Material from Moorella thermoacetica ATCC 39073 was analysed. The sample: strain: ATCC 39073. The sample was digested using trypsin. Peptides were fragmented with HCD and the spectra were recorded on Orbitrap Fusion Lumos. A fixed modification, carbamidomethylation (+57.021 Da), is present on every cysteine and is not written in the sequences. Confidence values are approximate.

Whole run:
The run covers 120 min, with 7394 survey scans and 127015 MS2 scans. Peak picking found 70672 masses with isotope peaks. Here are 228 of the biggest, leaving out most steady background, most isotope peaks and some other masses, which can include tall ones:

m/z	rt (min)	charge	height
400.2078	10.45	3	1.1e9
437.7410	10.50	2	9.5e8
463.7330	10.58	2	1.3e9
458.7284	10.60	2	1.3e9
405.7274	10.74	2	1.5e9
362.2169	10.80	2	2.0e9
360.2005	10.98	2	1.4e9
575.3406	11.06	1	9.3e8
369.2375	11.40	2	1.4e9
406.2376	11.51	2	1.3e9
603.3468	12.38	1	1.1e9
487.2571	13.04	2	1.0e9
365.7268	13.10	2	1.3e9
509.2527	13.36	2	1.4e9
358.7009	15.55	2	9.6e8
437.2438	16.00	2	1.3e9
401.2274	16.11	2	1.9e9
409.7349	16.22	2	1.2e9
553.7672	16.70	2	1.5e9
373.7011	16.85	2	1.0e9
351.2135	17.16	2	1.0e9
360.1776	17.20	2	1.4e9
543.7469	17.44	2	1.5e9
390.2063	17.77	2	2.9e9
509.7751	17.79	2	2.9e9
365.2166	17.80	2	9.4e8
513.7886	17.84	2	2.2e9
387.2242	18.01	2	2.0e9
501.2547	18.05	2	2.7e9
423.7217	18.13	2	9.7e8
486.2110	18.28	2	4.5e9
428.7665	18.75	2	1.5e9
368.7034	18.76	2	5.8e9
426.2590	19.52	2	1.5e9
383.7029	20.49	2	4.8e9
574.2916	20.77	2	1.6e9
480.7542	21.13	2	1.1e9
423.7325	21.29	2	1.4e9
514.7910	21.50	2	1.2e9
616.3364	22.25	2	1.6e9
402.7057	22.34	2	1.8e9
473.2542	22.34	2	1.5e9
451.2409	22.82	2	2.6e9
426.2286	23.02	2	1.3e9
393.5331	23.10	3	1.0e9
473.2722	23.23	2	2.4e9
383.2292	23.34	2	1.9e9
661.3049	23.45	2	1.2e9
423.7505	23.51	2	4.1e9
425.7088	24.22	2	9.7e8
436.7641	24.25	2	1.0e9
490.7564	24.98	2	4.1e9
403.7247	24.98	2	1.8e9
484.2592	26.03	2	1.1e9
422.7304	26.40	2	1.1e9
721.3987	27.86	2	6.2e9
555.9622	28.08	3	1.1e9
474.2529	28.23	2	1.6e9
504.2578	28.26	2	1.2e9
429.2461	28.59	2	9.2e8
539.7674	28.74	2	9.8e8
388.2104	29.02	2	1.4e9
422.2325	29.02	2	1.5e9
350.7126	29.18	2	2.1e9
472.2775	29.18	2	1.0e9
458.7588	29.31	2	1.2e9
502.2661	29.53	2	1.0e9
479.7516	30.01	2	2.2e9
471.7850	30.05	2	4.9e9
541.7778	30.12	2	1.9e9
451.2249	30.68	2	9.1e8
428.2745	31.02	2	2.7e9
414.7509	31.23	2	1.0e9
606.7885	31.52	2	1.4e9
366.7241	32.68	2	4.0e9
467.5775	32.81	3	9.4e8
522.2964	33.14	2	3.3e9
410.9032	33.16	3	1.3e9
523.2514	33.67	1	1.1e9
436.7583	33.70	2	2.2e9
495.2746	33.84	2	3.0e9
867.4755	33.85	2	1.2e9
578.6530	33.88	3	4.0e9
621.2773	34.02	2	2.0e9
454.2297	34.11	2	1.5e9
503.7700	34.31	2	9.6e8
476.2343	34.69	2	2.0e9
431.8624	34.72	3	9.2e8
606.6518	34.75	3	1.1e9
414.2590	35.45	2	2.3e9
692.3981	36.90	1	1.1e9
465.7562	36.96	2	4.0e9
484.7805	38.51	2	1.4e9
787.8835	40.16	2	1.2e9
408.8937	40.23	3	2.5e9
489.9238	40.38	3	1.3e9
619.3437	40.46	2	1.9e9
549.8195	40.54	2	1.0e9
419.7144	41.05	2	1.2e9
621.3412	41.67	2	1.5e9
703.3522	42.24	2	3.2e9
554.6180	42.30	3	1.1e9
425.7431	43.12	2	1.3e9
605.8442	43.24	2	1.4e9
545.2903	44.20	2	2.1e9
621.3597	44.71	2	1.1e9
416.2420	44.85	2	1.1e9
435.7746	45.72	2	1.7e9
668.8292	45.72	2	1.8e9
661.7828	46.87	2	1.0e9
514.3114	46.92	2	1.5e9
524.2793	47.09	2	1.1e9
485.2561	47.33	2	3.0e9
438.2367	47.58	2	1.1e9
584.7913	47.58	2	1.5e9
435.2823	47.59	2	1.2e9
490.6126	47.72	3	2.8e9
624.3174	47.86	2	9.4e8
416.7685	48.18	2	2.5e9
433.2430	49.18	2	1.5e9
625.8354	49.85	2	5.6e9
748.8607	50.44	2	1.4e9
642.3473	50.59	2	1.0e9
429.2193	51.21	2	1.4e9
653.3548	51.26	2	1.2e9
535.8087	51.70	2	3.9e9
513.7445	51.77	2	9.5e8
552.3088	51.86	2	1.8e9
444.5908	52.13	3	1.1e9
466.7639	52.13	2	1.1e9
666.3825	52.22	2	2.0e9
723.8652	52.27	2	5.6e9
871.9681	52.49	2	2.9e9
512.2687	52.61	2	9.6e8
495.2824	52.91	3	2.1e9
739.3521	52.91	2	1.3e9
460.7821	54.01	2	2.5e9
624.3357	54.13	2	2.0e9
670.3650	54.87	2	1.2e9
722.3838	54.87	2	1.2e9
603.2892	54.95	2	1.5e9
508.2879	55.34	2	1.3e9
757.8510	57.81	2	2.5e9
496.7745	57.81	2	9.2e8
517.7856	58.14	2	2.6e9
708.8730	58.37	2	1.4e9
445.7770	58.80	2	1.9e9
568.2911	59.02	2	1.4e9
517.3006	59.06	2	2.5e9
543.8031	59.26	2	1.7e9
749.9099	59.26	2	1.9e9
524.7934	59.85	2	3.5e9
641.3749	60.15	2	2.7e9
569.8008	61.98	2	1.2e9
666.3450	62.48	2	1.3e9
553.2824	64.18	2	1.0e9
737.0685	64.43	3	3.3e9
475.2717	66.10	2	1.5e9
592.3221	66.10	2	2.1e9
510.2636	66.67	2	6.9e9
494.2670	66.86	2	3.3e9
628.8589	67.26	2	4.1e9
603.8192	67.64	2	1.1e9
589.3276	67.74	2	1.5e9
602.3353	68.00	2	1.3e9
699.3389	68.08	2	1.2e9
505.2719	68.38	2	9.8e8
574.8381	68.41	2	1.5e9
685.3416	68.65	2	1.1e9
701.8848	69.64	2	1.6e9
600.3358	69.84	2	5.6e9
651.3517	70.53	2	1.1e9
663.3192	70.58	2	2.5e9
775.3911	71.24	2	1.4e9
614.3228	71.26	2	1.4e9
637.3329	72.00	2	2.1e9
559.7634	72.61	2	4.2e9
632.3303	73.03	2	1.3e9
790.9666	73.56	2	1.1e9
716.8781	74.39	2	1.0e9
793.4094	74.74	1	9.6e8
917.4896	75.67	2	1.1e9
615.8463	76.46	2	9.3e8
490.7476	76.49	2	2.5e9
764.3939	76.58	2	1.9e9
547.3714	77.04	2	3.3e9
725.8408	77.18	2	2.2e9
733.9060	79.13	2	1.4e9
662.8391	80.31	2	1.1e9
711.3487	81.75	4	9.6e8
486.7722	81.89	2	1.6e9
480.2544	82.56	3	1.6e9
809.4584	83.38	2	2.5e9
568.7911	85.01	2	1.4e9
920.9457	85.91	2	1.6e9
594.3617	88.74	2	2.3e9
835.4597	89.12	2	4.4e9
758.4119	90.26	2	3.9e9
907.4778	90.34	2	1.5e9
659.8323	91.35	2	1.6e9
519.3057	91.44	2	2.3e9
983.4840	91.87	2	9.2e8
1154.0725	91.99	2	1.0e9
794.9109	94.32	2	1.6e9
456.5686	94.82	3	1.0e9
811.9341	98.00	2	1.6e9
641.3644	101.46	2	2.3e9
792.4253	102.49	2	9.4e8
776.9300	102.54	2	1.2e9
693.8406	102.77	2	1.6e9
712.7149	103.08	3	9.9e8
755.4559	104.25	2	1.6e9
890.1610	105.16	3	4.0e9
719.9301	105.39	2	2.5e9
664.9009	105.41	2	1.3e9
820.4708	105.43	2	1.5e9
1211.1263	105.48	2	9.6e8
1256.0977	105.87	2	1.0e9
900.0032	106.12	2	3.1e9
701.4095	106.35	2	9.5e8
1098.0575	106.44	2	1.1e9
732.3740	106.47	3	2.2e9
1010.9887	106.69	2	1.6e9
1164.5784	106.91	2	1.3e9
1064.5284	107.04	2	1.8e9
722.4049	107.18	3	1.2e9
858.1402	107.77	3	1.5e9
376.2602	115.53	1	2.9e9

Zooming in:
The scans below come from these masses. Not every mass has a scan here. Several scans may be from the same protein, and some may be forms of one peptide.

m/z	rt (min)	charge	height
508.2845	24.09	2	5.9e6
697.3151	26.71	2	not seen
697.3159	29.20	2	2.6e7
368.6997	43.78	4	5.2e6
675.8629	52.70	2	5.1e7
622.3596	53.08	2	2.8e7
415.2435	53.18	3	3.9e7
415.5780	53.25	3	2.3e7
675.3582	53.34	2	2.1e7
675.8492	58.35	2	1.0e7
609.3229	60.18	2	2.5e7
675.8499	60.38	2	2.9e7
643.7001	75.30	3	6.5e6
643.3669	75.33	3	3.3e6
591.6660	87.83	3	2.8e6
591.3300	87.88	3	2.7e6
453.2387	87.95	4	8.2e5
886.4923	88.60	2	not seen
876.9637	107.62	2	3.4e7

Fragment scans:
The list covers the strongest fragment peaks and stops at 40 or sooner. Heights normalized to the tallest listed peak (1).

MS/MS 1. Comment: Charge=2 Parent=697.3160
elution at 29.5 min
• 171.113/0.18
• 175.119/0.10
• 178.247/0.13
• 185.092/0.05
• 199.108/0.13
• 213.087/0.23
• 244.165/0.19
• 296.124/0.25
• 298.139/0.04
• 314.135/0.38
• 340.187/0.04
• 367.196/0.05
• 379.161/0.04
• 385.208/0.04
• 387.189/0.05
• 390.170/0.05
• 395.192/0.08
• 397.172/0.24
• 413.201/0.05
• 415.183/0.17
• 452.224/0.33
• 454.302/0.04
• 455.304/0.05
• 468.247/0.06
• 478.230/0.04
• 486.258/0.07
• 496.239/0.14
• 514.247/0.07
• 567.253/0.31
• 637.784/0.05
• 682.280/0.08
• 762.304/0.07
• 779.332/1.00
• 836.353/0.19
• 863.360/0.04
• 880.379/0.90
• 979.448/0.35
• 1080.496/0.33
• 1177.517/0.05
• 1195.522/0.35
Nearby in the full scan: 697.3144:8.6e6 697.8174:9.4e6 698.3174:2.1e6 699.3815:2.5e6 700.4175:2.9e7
Possible sequences:
1. TPDTVTPDDYNR [99%]
From: Quinate 5-dehydrogenase (Moth_0149, Q2RM52)
Interpreted peaks: 171.113 = a2; 175.119 = y1; 185.092 = internal PD-CO; 199.108 = b2; 213.087 = internal PD; 296.124 = b3-H2O; 314.135 = b3; 387.189 = a4; 390.170 = y6++; 397.172 = b4-H2O; 413.201 = internal PDTV; 415.183 = b4; 452.224 = y3; 486.258 = a5; 496.239 = b5-H2O; 514.247 = b5; 567.253 = y4; 637.784 = y11-H2O++; 682.280 = y5; 762.304 = y6-NH3; 779.332 = y6; 863.360 = y7-NH3; 880.379 = y7; 979.448 = y8; 1080.496 = y9; 1177.517 = y10-H2O; 1195.522 = y10

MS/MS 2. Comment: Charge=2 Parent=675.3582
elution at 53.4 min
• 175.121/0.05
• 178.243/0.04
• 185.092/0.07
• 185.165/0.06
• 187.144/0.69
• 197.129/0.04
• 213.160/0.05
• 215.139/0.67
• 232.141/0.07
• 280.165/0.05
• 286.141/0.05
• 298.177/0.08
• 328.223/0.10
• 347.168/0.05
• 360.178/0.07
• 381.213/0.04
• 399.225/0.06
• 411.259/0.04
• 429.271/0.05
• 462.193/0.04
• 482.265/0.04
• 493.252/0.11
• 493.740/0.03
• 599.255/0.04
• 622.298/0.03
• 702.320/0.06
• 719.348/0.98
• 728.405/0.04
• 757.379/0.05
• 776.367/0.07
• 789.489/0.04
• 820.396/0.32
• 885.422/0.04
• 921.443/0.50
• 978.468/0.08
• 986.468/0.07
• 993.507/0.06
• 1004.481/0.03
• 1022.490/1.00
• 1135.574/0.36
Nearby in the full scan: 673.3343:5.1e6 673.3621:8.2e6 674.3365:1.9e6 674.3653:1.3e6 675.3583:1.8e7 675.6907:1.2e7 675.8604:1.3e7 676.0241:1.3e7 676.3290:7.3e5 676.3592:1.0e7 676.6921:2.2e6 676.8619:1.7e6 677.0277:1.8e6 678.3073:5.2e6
Possible sequences:
1. TLITTTPEFNGR [99%]
From: Quinate 5-dehydrogenase (Moth_0149, Q2RM52)
Interpreted peaks: 175.121 = y1; 187.144 = a2; 197.129 = b2-H2O; 215.139 = b2; 232.141 = y2; 328.223 = b3; 360.178 = y6++; 411.259 = b4-H2O; 429.271 = b4; 493.252 = y4; 622.298 = y5; 702.320 = y6-NH3; 719.348 = y6; 820.396 = y7; 921.443 = y8; 1004.481 = y9-H2O; 1022.490 = y9; 1135.574 = y10

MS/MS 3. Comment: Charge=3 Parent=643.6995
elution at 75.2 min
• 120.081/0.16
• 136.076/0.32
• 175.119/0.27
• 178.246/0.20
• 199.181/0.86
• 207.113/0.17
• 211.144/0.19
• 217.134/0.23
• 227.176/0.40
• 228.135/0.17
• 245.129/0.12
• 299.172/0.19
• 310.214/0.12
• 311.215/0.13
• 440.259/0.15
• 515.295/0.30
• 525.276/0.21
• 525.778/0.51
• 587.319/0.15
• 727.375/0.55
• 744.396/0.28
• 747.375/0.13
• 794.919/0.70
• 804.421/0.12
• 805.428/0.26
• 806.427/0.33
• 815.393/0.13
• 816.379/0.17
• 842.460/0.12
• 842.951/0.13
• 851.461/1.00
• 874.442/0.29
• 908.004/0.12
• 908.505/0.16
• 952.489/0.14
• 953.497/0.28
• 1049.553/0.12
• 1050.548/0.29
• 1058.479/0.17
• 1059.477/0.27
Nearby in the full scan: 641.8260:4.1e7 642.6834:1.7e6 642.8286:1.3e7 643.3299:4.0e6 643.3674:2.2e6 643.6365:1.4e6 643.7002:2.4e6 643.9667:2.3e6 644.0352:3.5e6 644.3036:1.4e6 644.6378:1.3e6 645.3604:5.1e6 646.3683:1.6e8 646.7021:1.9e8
Possible sequences:
1. IIITNTVTAADIEELRR isolated at M+1 [90%]
From: Quinate 5-dehydrogenase (Moth_0149, Q2RM52)
Interpreted peaks: 175.119 = y1; 199.181 = a2; 227.176 = b2; 587.319 = y10++; 744.396 = y13++; 794.919 = y14++; 842.460 = y15-H2O++; 842.951 = y15-NH3++; 851.461 = y15++; 908.004 = y16++; 908.505 = y16++ M+1

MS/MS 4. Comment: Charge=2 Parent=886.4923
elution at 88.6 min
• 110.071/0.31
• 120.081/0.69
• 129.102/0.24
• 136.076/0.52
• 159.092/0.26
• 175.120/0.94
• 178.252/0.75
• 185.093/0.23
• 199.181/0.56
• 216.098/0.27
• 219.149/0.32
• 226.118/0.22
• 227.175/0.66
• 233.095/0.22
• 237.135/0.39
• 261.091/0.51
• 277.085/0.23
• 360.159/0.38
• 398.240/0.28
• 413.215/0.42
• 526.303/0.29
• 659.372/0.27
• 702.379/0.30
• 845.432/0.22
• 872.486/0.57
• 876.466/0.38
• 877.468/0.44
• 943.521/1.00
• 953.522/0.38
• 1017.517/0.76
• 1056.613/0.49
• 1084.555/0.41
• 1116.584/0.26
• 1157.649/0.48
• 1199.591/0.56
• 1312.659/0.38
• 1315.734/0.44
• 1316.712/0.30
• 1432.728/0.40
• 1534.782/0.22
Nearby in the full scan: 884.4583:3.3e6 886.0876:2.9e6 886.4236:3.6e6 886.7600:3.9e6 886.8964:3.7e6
Possible sequences:
1. IIITNTVTAADIEELR [90%]
From: Quinate 5-dehydrogenase (Moth_0149, Q2RM52)
Interpreted peaks: 175.120 = y1; 199.181 = a2; 227.175 = b2; 659.372 = y5; 845.432 = y7; 1017.517 = y9; 1116.584 = y10; 1432.728 = y13
Another precursor seems to contribute: VTSPAGTTIAGLAVLEDR, 2+, precursor 885.98. Ions: 702.379 = y6; 872.486 = y8; 943.521 = y9; 1157.649 = y11

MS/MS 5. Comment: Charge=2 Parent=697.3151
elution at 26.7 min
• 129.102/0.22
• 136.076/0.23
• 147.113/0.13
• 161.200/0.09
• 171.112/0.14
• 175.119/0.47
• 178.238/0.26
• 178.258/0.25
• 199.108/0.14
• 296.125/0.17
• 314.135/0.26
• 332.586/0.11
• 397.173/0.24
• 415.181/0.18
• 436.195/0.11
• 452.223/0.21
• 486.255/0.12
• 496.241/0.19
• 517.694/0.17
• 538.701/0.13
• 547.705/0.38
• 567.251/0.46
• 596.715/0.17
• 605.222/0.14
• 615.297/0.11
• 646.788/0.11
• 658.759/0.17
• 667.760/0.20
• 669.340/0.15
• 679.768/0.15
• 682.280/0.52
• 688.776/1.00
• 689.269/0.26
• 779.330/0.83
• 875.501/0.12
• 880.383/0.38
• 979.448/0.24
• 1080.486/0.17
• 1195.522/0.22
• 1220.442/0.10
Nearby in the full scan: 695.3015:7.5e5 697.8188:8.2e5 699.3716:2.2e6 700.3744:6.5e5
The same precursor as scan 1, but 3 min earlier. The peaks in common include that scan's y3, y4, y5, y6, y7, y8, y9 and y10.
Possible sequences:
1. TPDTVTPDDYNR [99%]
From: Quinate 5-dehydrogenase (Moth_0149, Q2RM52)
Interpreted peaks: 136.076 = immonium Y; 171.112 = a2; 175.119 = y1; 199.108 = b2; 296.125 = b3-H2O; 314.135 = b3; 397.173 = b4-H2O; 415.181 = b4; 452.223 = y3; 496.241 = b5-H2O; 567.251 = y4; 605.222 = internal PDDYN; 615.297 = b6; 646.788 = y11++; 682.280 = y5; 779.330 = y6; 880.383 = y7; 979.448 = y8; 1080.486 = y9; 1195.522 = y10

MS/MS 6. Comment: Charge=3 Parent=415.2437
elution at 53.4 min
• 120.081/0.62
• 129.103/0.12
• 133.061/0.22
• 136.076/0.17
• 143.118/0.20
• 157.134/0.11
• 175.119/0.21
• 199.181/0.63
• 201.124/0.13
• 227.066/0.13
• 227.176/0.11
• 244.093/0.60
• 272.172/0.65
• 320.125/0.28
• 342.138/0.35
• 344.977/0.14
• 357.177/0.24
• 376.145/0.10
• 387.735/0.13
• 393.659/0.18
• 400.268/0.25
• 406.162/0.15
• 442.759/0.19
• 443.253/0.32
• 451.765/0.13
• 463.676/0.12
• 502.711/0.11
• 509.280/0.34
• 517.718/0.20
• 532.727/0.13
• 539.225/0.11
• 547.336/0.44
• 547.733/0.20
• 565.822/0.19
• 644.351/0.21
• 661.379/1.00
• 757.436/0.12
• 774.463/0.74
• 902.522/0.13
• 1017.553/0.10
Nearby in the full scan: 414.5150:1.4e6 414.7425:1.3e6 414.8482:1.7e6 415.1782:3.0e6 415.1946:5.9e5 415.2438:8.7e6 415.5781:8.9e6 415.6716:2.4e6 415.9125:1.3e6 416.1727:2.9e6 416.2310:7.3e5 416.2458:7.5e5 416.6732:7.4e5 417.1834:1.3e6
Possible sequences:
1. LLDQLNFKPR [99%]
From: Quinate 5-dehydrogenase (Moth_0149, Q2RM52)
Interpreted peaks: 120.081 = immonium F; 175.119 = y1; 199.181 = a2; 227.176 = b2; 244.093 = internal DQ; 272.172 = y2; 357.177 = internal LDQ; 387.735 = y6++; 400.268 = y3; 443.253 = y7-NH3++; 451.765 = y7++; 509.280 = y8++; 547.336 = y4; 565.822 = y9++; 644.351 = y5-NH3; 661.379 = y5; 757.436 = y6-NH3; 774.463 = y6; 902.522 = y7; 1017.553 = y8

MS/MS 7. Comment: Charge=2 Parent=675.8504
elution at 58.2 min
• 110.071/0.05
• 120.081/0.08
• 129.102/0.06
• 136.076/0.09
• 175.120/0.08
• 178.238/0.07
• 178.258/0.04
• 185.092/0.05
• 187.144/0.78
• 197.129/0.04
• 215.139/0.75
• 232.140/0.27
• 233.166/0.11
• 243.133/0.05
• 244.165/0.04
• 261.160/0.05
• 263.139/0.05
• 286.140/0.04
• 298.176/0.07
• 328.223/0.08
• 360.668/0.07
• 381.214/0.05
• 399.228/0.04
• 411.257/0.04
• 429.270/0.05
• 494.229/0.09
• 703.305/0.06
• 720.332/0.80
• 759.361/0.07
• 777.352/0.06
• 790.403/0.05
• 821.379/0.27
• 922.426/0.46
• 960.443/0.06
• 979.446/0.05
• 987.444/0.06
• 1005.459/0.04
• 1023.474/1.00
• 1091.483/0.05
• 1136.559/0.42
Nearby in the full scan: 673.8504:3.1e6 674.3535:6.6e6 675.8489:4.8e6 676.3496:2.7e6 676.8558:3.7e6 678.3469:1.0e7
Compared with scan 2, this peptide measures about 0.98 Da heavier. The peaks in common include scan 2's b2, b3, b4, y1 and y2. Moved by the same mass, divided by the ion's charge: that scan's y6 to 720.332, y6++ to 360.668, y7 to 821.379, y8 to 922.426, y9 to 1023.474.
Possible sequences:
1. TLITTTPEFN(deam)GR [95%]
From: Quinate 5-dehydrogenase (Moth_0149, Q2RM52)
Interpreted peaks: 120.081 = immonium F; 175.120 = y1; 187.144 = a2; 197.129 = b2-H2O; 215.139 = b2; 232.140 = y2; 328.223 = b3; 360.668 = y6++; 411.257 = b4-H2O; 429.270 = b4; 703.305 = y6-NH3; 720.332 = y6; 821.379 = y7; 922.426 = y8; 1005.459 = y9-H2O; 1023.474 = y9; 1136.559 = y10

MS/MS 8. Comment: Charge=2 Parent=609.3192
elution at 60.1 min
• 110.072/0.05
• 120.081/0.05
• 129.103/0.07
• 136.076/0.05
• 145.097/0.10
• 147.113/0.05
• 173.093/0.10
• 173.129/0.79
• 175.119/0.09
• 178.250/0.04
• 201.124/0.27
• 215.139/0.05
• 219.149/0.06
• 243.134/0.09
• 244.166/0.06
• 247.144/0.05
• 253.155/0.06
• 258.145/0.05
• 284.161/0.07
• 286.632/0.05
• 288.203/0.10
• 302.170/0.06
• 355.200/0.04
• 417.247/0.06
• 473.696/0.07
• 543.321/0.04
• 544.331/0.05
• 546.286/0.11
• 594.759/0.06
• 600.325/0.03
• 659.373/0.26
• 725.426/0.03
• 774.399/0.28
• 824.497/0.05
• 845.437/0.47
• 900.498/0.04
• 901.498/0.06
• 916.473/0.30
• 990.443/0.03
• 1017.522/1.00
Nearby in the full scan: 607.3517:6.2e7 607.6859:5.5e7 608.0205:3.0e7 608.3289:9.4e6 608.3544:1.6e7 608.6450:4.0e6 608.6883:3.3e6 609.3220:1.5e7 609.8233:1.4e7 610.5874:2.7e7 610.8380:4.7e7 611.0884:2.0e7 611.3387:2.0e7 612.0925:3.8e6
Compared with scan 4, the neutral mass is about 554.35 Da lighter. Recurring here: scan 4's y1, y5, y7 and y9.
Possible sequences:
1. TVTAADIEELR [90%]
From: Quinate 5-dehydrogenase (Moth_0149, Q2RM52)
Interpreted peaks: 145.097 = internal TA-CO; 173.093 = internal TA; 173.129 = a2; 175.119 = y1; 201.124 = b2; 215.139 = internal IE-CO; 243.134 = internal IE; 284.161 = b3-H2O; 288.203 = y2; 302.170 = b3; 355.200 = b4-H2O; 417.247 = y3; 546.286 = y4; 659.373 = y5; 774.399 = y6; 845.437 = y7; 916.473 = y8; 1017.522 = y9

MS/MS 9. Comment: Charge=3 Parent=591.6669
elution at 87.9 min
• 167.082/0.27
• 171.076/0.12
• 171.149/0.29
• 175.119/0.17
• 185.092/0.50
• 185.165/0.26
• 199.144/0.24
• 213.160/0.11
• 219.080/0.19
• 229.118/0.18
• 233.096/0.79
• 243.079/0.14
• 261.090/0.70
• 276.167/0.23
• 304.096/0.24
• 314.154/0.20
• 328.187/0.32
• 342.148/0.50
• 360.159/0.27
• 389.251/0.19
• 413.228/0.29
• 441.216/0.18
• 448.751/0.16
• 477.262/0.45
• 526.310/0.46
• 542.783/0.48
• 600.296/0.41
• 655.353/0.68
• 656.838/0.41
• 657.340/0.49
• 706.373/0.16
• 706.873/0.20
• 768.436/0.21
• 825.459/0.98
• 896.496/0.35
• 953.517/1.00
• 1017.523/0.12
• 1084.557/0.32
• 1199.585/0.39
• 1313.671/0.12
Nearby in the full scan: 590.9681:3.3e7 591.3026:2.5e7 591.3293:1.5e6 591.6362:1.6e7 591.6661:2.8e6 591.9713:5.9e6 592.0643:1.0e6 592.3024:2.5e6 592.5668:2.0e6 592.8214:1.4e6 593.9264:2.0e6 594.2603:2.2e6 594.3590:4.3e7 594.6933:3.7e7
Possible sequences:
1. IIITNTVTAADIEELR isolated at M+1 [40%]
2. other [60%]
From: Quinate 5-dehydrogenase (Moth_0149, Q2RM52), if the peptide is right
Interpreted peaks: 175.119 = y1; 657.340 = y12-H2O++; 1017.523 = y9; 1313.671 = y12-H2O

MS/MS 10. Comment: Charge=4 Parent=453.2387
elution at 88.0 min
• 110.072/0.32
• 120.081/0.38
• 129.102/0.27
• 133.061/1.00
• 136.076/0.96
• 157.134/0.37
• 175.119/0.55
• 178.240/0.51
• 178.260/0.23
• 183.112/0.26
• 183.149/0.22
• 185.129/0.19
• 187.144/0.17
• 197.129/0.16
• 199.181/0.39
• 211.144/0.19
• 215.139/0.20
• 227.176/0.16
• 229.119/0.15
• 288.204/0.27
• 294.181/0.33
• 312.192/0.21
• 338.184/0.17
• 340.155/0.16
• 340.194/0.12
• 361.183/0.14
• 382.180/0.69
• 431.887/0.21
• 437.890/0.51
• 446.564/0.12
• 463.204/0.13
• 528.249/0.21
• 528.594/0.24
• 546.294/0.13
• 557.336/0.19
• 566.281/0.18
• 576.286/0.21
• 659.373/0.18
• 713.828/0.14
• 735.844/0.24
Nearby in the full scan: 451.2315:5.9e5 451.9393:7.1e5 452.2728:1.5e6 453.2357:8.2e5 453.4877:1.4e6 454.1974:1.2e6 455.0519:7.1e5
Possible sequences:
1. IIITNTVTAADIEELR plus a potassium ion in place of a proton (+37.956 Da), site not determined [40%]
2. other [60%]
From: Quinate 5-dehydrogenase (Moth_0149, Q2RM52), if the peptide is right
Interpreted peaks: 175.119 = y1; 199.181 = a2; 227.176 = b2; 288.204 = y2; 528.249 = y9++; 546.294 = y4; 659.373 = y5; 735.844 = y13++

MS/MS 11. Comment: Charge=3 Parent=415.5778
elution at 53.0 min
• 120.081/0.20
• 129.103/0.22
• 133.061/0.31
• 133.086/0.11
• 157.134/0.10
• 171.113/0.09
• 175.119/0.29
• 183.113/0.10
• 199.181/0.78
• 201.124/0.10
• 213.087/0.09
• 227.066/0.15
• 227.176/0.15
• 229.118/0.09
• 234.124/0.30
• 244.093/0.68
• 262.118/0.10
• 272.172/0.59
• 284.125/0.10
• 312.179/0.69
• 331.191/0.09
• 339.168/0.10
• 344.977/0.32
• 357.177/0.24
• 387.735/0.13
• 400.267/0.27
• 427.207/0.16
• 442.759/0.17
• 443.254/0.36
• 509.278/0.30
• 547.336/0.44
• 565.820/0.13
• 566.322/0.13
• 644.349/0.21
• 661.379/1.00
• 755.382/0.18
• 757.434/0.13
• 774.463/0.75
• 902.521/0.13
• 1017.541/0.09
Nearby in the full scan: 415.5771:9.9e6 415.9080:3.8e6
Possible sequences:
1. LLDQLNFKPR isolated at M+1 [99%]
From: Quinate 5-dehydrogenase (Moth_0149, Q2RM52)
Interpreted peaks: 120.081 = immonium F; 175.119 = y1; 199.181 = a2; 201.124 = internal LD-CO; 227.176 = b2; 229.118 = internal LD; 234.124 = internal NF-CO; 244.093 = internal DQ; 262.118 = internal NF; 272.172 = y2; 331.191 = y5++; 357.177 = internal LDQ; 387.735 = y6++; 400.267 = y3; 443.254 = y7-NH3++; 509.278 = y8++; 547.336 = y4; 565.820 = y9++; 566.322 = b5-NH3; 644.349 = y5-NH3; 661.379 = y5; 757.434 = y6-NH3; 774.463 = y6; 902.521 = y7; 1017.541 = y8

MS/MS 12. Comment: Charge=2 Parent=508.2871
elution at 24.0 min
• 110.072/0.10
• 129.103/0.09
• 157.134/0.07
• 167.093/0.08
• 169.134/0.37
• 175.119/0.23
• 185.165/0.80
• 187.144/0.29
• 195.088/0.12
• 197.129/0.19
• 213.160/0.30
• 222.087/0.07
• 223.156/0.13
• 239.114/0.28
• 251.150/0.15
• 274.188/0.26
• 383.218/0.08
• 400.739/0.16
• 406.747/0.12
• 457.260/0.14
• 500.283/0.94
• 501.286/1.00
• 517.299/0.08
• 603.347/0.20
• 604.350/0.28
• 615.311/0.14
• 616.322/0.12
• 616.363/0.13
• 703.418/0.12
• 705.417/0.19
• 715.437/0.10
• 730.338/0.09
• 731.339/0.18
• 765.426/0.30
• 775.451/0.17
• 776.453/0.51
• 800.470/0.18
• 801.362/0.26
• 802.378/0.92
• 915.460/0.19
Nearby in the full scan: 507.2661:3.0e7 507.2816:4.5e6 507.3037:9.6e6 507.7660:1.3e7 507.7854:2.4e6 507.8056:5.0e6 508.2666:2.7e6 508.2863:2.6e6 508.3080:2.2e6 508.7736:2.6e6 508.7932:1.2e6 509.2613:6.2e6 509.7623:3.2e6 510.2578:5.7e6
Possible sequences:
1. HLPPELPGR [90%]
From: Quinate 5-dehydrogenase (Moth_0149, Q2RM52)
Interpreted peaks: 110.072 = immonium H; 175.119 = y1; 223.156 = a2; 251.150 = b2; 383.218 = y7++; 765.426 = y7

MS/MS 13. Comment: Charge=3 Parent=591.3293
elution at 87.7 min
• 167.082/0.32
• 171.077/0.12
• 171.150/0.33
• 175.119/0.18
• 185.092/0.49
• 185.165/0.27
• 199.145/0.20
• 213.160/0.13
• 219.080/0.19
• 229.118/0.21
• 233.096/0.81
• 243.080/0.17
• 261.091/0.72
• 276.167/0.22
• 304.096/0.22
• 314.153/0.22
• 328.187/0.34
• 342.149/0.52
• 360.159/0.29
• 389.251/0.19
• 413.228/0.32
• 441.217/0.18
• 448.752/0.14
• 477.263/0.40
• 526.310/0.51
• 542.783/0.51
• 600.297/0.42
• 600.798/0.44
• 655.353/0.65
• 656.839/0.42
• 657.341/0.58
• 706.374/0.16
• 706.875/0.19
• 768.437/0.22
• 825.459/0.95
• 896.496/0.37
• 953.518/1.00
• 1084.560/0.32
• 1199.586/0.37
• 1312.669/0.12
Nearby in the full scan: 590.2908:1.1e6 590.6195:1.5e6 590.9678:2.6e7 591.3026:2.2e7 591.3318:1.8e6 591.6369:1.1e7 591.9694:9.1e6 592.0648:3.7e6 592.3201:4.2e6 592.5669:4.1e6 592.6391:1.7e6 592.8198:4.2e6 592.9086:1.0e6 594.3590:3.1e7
Possible sequences:
1. IIITNTVTAADIEELR [50%]
2. FKAIDSLITNFHLPR [10%]
3. other [40%]
From: Quinate 5-dehydrogenase (Moth_0149, Q2RM52), if the peptide is right
Interpreted peaks, taking the likeliest candidate: 175.119 = y1; 600.798 = y11-NH3++; 657.341 = y12-H2O++
Another precursor seems to contribute: EMVVLDMGAGIEHLTR, 3+, precursor 590.97. Ions: 261.091 = b2; 276.167 = y2; 360.159 = b3; 389.251 = y3; 526.310 = y4; 655.353 = y5; 768.437 = y6; 825.459 = y7; 896.496 = y8; 953.518 = y9; 1084.560 = y10; 1199.586 = y11; 1312.669 = y12

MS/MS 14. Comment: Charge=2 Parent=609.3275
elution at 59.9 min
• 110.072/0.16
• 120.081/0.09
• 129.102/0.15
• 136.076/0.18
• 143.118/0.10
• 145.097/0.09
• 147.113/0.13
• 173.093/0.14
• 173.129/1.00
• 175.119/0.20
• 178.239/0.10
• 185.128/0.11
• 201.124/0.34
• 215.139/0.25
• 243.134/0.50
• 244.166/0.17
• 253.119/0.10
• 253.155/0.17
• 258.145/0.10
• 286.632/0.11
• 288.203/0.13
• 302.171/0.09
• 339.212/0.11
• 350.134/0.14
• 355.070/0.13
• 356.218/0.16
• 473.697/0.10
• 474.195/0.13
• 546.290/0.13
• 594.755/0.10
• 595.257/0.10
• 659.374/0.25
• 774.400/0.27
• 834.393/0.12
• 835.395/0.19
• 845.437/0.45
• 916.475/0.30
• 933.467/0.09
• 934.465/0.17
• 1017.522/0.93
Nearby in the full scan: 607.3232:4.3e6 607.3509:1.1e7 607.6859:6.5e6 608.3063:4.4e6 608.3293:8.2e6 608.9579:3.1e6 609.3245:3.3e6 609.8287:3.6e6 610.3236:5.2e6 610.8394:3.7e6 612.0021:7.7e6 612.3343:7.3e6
Same precursor as scan 8 and at about the same time. Shared peaks include scan 8's y1, y2, y4, y5, y6, y7, y8 and y9.
Possible sequences:
1. TVTAADIEELR [90%]
From: Quinate 5-dehydrogenase (Moth_0149, Q2RM52)
Interpreted peaks: 145.097 = internal TA-CO; 173.093 = internal TA; 173.129 = a2; 175.119 = y1; 201.124 = b2; 215.139 = internal IE-CO; 243.134 = internal IE; 288.203 = y2; 302.171 = b3; 546.290 = y4; 659.374 = y5; 774.400 = y6; 845.437 = y7; 916.475 = y8; 1017.522 = y9

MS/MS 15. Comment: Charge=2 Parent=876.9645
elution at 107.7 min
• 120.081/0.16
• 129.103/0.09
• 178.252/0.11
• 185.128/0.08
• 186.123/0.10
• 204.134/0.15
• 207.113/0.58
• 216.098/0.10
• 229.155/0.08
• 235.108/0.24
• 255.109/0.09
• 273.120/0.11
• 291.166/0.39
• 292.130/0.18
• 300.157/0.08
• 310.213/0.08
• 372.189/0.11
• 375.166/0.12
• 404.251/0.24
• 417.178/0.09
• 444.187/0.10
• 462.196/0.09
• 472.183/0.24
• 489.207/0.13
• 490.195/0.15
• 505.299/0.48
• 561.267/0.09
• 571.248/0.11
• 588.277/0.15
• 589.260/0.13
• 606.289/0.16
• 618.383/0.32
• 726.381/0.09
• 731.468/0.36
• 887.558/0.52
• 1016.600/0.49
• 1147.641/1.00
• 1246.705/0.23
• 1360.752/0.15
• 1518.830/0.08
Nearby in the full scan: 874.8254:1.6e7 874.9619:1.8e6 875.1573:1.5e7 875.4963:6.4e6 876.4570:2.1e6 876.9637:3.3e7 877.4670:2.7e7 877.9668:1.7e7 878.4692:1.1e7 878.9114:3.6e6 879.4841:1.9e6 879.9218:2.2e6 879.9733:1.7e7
Possible sequences:
1. SFGTNVMEGVLLTLSGK [99%]
From: Quinate 5-dehydrogenase (Moth_0149, Q2RM52)
Interpreted peaks: 120.081 = immonium F; 129.103 = y1-H2O; 186.123 = y2-H2O; 204.134 = y2; 207.113 = a2; 216.098 = internal TN; 235.108 = b2; 255.109 = internal GTN-H2O; 273.120 = internal GTN; 291.166 = y3; 292.130 = b3; 372.189 = internal GTNV; 375.166 = b4-H2O; 404.251 = y4; 417.178 = internal VMEG; 489.207 = b5-H2O; 490.195 = b5-NH3; 505.299 = y5; 588.277 = b6-H2O; 589.260 = b6-NH3; 606.289 = b6; 618.383 = y6; 731.468 = y7; 887.558 = y9; 1016.600 = y10; 1147.641 = y11; 1246.705 = y12; 1360.752 = y13; 1518.830 = y15

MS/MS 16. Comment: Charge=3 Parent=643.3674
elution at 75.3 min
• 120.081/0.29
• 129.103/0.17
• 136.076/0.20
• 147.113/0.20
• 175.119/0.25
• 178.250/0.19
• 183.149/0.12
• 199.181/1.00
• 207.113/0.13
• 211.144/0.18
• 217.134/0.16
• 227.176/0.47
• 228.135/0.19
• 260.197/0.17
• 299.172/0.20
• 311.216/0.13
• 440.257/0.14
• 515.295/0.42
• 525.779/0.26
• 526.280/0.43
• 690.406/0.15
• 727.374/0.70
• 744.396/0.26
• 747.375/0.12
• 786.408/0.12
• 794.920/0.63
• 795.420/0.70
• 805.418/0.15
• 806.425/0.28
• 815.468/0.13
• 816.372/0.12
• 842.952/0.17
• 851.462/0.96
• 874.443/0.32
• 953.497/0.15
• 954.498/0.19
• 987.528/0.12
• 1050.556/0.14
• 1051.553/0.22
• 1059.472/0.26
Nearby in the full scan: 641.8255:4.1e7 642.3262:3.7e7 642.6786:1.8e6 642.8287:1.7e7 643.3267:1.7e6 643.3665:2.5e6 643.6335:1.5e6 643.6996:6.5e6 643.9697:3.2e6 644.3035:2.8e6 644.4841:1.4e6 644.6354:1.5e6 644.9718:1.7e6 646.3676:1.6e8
Relative to scan 4, this peptide measures about 156.11 Da heavier. Shared peaks include that scan's b2 and y1. Moved by the same mass: scan 4's y5 to 815.468 (y6 here).
Possible sequences:
1. IIITNTVTAADIEELRR [90%]
From: Quinate 5-dehydrogenase (Moth_0149, Q2RM52)
Interpreted peaks: 175.119 = y1; 199.181 = a2; 227.176 = b2; 744.396 = y13++; 786.408 = y14-NH3++; 794.920 = y14++; 795.420 = y14++ M+1; 815.468 = y6; 842.952 = y15-NH3++; 851.462 = y15++

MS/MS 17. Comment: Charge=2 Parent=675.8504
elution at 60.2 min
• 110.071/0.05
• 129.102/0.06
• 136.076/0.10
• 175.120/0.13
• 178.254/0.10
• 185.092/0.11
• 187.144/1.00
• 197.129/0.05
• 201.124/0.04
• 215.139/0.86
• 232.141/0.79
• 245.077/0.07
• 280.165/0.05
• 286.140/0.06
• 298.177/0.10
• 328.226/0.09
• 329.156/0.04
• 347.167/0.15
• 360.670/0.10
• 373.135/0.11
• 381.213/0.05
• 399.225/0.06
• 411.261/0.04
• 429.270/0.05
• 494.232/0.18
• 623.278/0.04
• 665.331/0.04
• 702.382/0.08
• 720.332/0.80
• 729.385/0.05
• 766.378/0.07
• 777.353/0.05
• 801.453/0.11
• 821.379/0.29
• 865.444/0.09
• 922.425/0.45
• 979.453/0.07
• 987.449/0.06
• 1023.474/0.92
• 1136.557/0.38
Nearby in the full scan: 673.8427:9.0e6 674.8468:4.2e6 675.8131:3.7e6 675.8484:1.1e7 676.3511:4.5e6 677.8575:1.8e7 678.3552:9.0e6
The same precursor as scan 7, but 2 min later. Recurring here: that scan's y1, y2, y6, y6++, y7, y8, y9 and y10.
Possible sequences:
1. TLITTTPEFN(deam)GR [99%]
From: Quinate 5-dehydrogenase (Moth_0149, Q2RM52)
Interpreted peaks: 175.120 = y1; 187.144 = a2; 197.129 = b2-H2O; 215.139 = b2; 232.141 = y2; 328.226 = b3; 329.156 = y3-H2O; 347.167 = y3; 360.670 = y6++; 411.261 = b4-H2O; 429.270 = b4; 494.232 = y4; 623.278 = y5; 720.332 = y6; 821.379 = y7; 922.425 = y8; 1023.474 = y9; 1136.557 = y10

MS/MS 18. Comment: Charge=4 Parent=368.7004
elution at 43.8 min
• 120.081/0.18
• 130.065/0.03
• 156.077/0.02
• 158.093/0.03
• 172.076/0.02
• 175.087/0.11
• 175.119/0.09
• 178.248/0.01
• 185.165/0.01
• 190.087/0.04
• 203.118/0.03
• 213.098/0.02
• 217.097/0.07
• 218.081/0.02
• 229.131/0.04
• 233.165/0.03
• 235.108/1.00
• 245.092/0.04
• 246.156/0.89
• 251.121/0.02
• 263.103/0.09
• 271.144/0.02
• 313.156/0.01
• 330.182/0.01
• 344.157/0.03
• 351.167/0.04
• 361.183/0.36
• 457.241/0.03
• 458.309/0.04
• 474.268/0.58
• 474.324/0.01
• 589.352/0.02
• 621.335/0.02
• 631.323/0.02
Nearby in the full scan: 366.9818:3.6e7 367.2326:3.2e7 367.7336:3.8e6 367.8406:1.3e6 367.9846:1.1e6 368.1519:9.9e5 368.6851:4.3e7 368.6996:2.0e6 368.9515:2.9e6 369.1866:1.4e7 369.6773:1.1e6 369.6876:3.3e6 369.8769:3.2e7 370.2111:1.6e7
Possible sequences: unidentified

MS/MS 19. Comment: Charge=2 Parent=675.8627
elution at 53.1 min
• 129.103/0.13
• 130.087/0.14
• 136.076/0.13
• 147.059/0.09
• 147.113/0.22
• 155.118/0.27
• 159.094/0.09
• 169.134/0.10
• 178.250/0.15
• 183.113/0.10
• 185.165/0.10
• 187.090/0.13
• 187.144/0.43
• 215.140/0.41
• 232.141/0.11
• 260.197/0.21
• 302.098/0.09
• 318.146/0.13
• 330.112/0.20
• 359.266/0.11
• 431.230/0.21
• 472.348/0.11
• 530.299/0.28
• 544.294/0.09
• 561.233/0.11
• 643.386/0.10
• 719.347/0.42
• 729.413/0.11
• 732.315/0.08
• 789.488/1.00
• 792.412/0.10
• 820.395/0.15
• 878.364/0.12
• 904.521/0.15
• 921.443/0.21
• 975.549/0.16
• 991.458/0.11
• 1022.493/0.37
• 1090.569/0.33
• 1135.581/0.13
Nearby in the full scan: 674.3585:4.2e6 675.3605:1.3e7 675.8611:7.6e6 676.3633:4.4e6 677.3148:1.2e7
Possible sequences:
1. TLITTTPEFNGR isolated at M+1 [99%]
From: Quinate 5-dehydrogenase (Moth_0149, Q2RM52)
Interpreted peaks: 187.144 = a2; 215.140 = b2; 232.141 = y2; 719.347 = y6; 820.395 = y7; 921.443 = y8; 1022.493 = y9; 1135.581 = y10

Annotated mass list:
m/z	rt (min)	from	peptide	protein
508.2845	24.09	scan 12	HLPPELPGR	Quinate 5-dehydrogenase (Q2RM52)
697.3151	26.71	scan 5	TPDTVTPDDYNR	Quinate 5-dehydrogenase (Q2RM52)
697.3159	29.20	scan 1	TPDTVTPDDYNR	Quinate 5-dehydrogenase (Q2RM52)
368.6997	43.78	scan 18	unassigned	-
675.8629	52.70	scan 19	TLITTTPEFNGR isolated at M+1	Quinate 5-dehydrogenase (Q2RM52)
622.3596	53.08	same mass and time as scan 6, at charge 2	LLDQLNFKPR	Quinate 5-dehydrogenase (Q2RM52)
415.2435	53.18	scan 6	LLDQLNFKPR	Quinate 5-dehydrogenase (Q2RM52)
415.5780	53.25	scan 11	LLDQLNFKPR isolated at M+1	Quinate 5-dehydrogenase (Q2RM52)
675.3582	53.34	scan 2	TLITTTPEFNGR	Quinate 5-dehydrogenase (Q2RM52)
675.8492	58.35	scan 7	TLITTTPEFN(deam)GR	Quinate 5-dehydrogenase (Q2RM52)
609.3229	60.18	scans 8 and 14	TVTAADIEELR	Quinate 5-dehydrogenase (Q2RM52)
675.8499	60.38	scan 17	TLITTTPEFN(deam)GR	Quinate 5-dehydrogenase (Q2RM52)
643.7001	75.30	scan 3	IIITNTVTAADIEELRR isolated at M+1	Quinate 5-dehydrogenase (Q2RM52)
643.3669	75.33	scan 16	IIITNTVTAADIEELRR	Quinate 5-dehydrogenase (Q2RM52)
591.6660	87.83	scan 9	IIITNTVTAADIEELR isolated at M+1 (only a guess)	Quinate 5-dehydrogenase (Q2RM52), if the peptide is right
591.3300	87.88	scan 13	IIITNTVTAADIEELR (uncertain)	Quinate 5-dehydrogenase (Q2RM52), if the peptide is right
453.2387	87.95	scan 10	IIITNTVTAADIEELR + a potassium ion in place of a proton (+37.956 Da) (site open) (only a guess)	Quinate 5-dehydrogenase (Q2RM52), if the peptide is right
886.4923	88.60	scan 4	IIITNTVTAADIEELR	Quinate 5-dehydrogenase (Q2RM52)
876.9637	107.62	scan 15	SFGTNVMEGVLLTLSGK	Quinate 5-dehydrogenase (Q2RM52)

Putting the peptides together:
- Scans 1, 2, 3, 4, 5, 6, 7, 8, 11, 12, 14, 15, 16, 17 and 19: 8 peptides of Quinate 5-dehydrogenase (Moth_0149, Q2RM52). These scans cover residues 215-240 and 245-295 of its 300 residues. Scans 9, 10 and 13 may belong here too.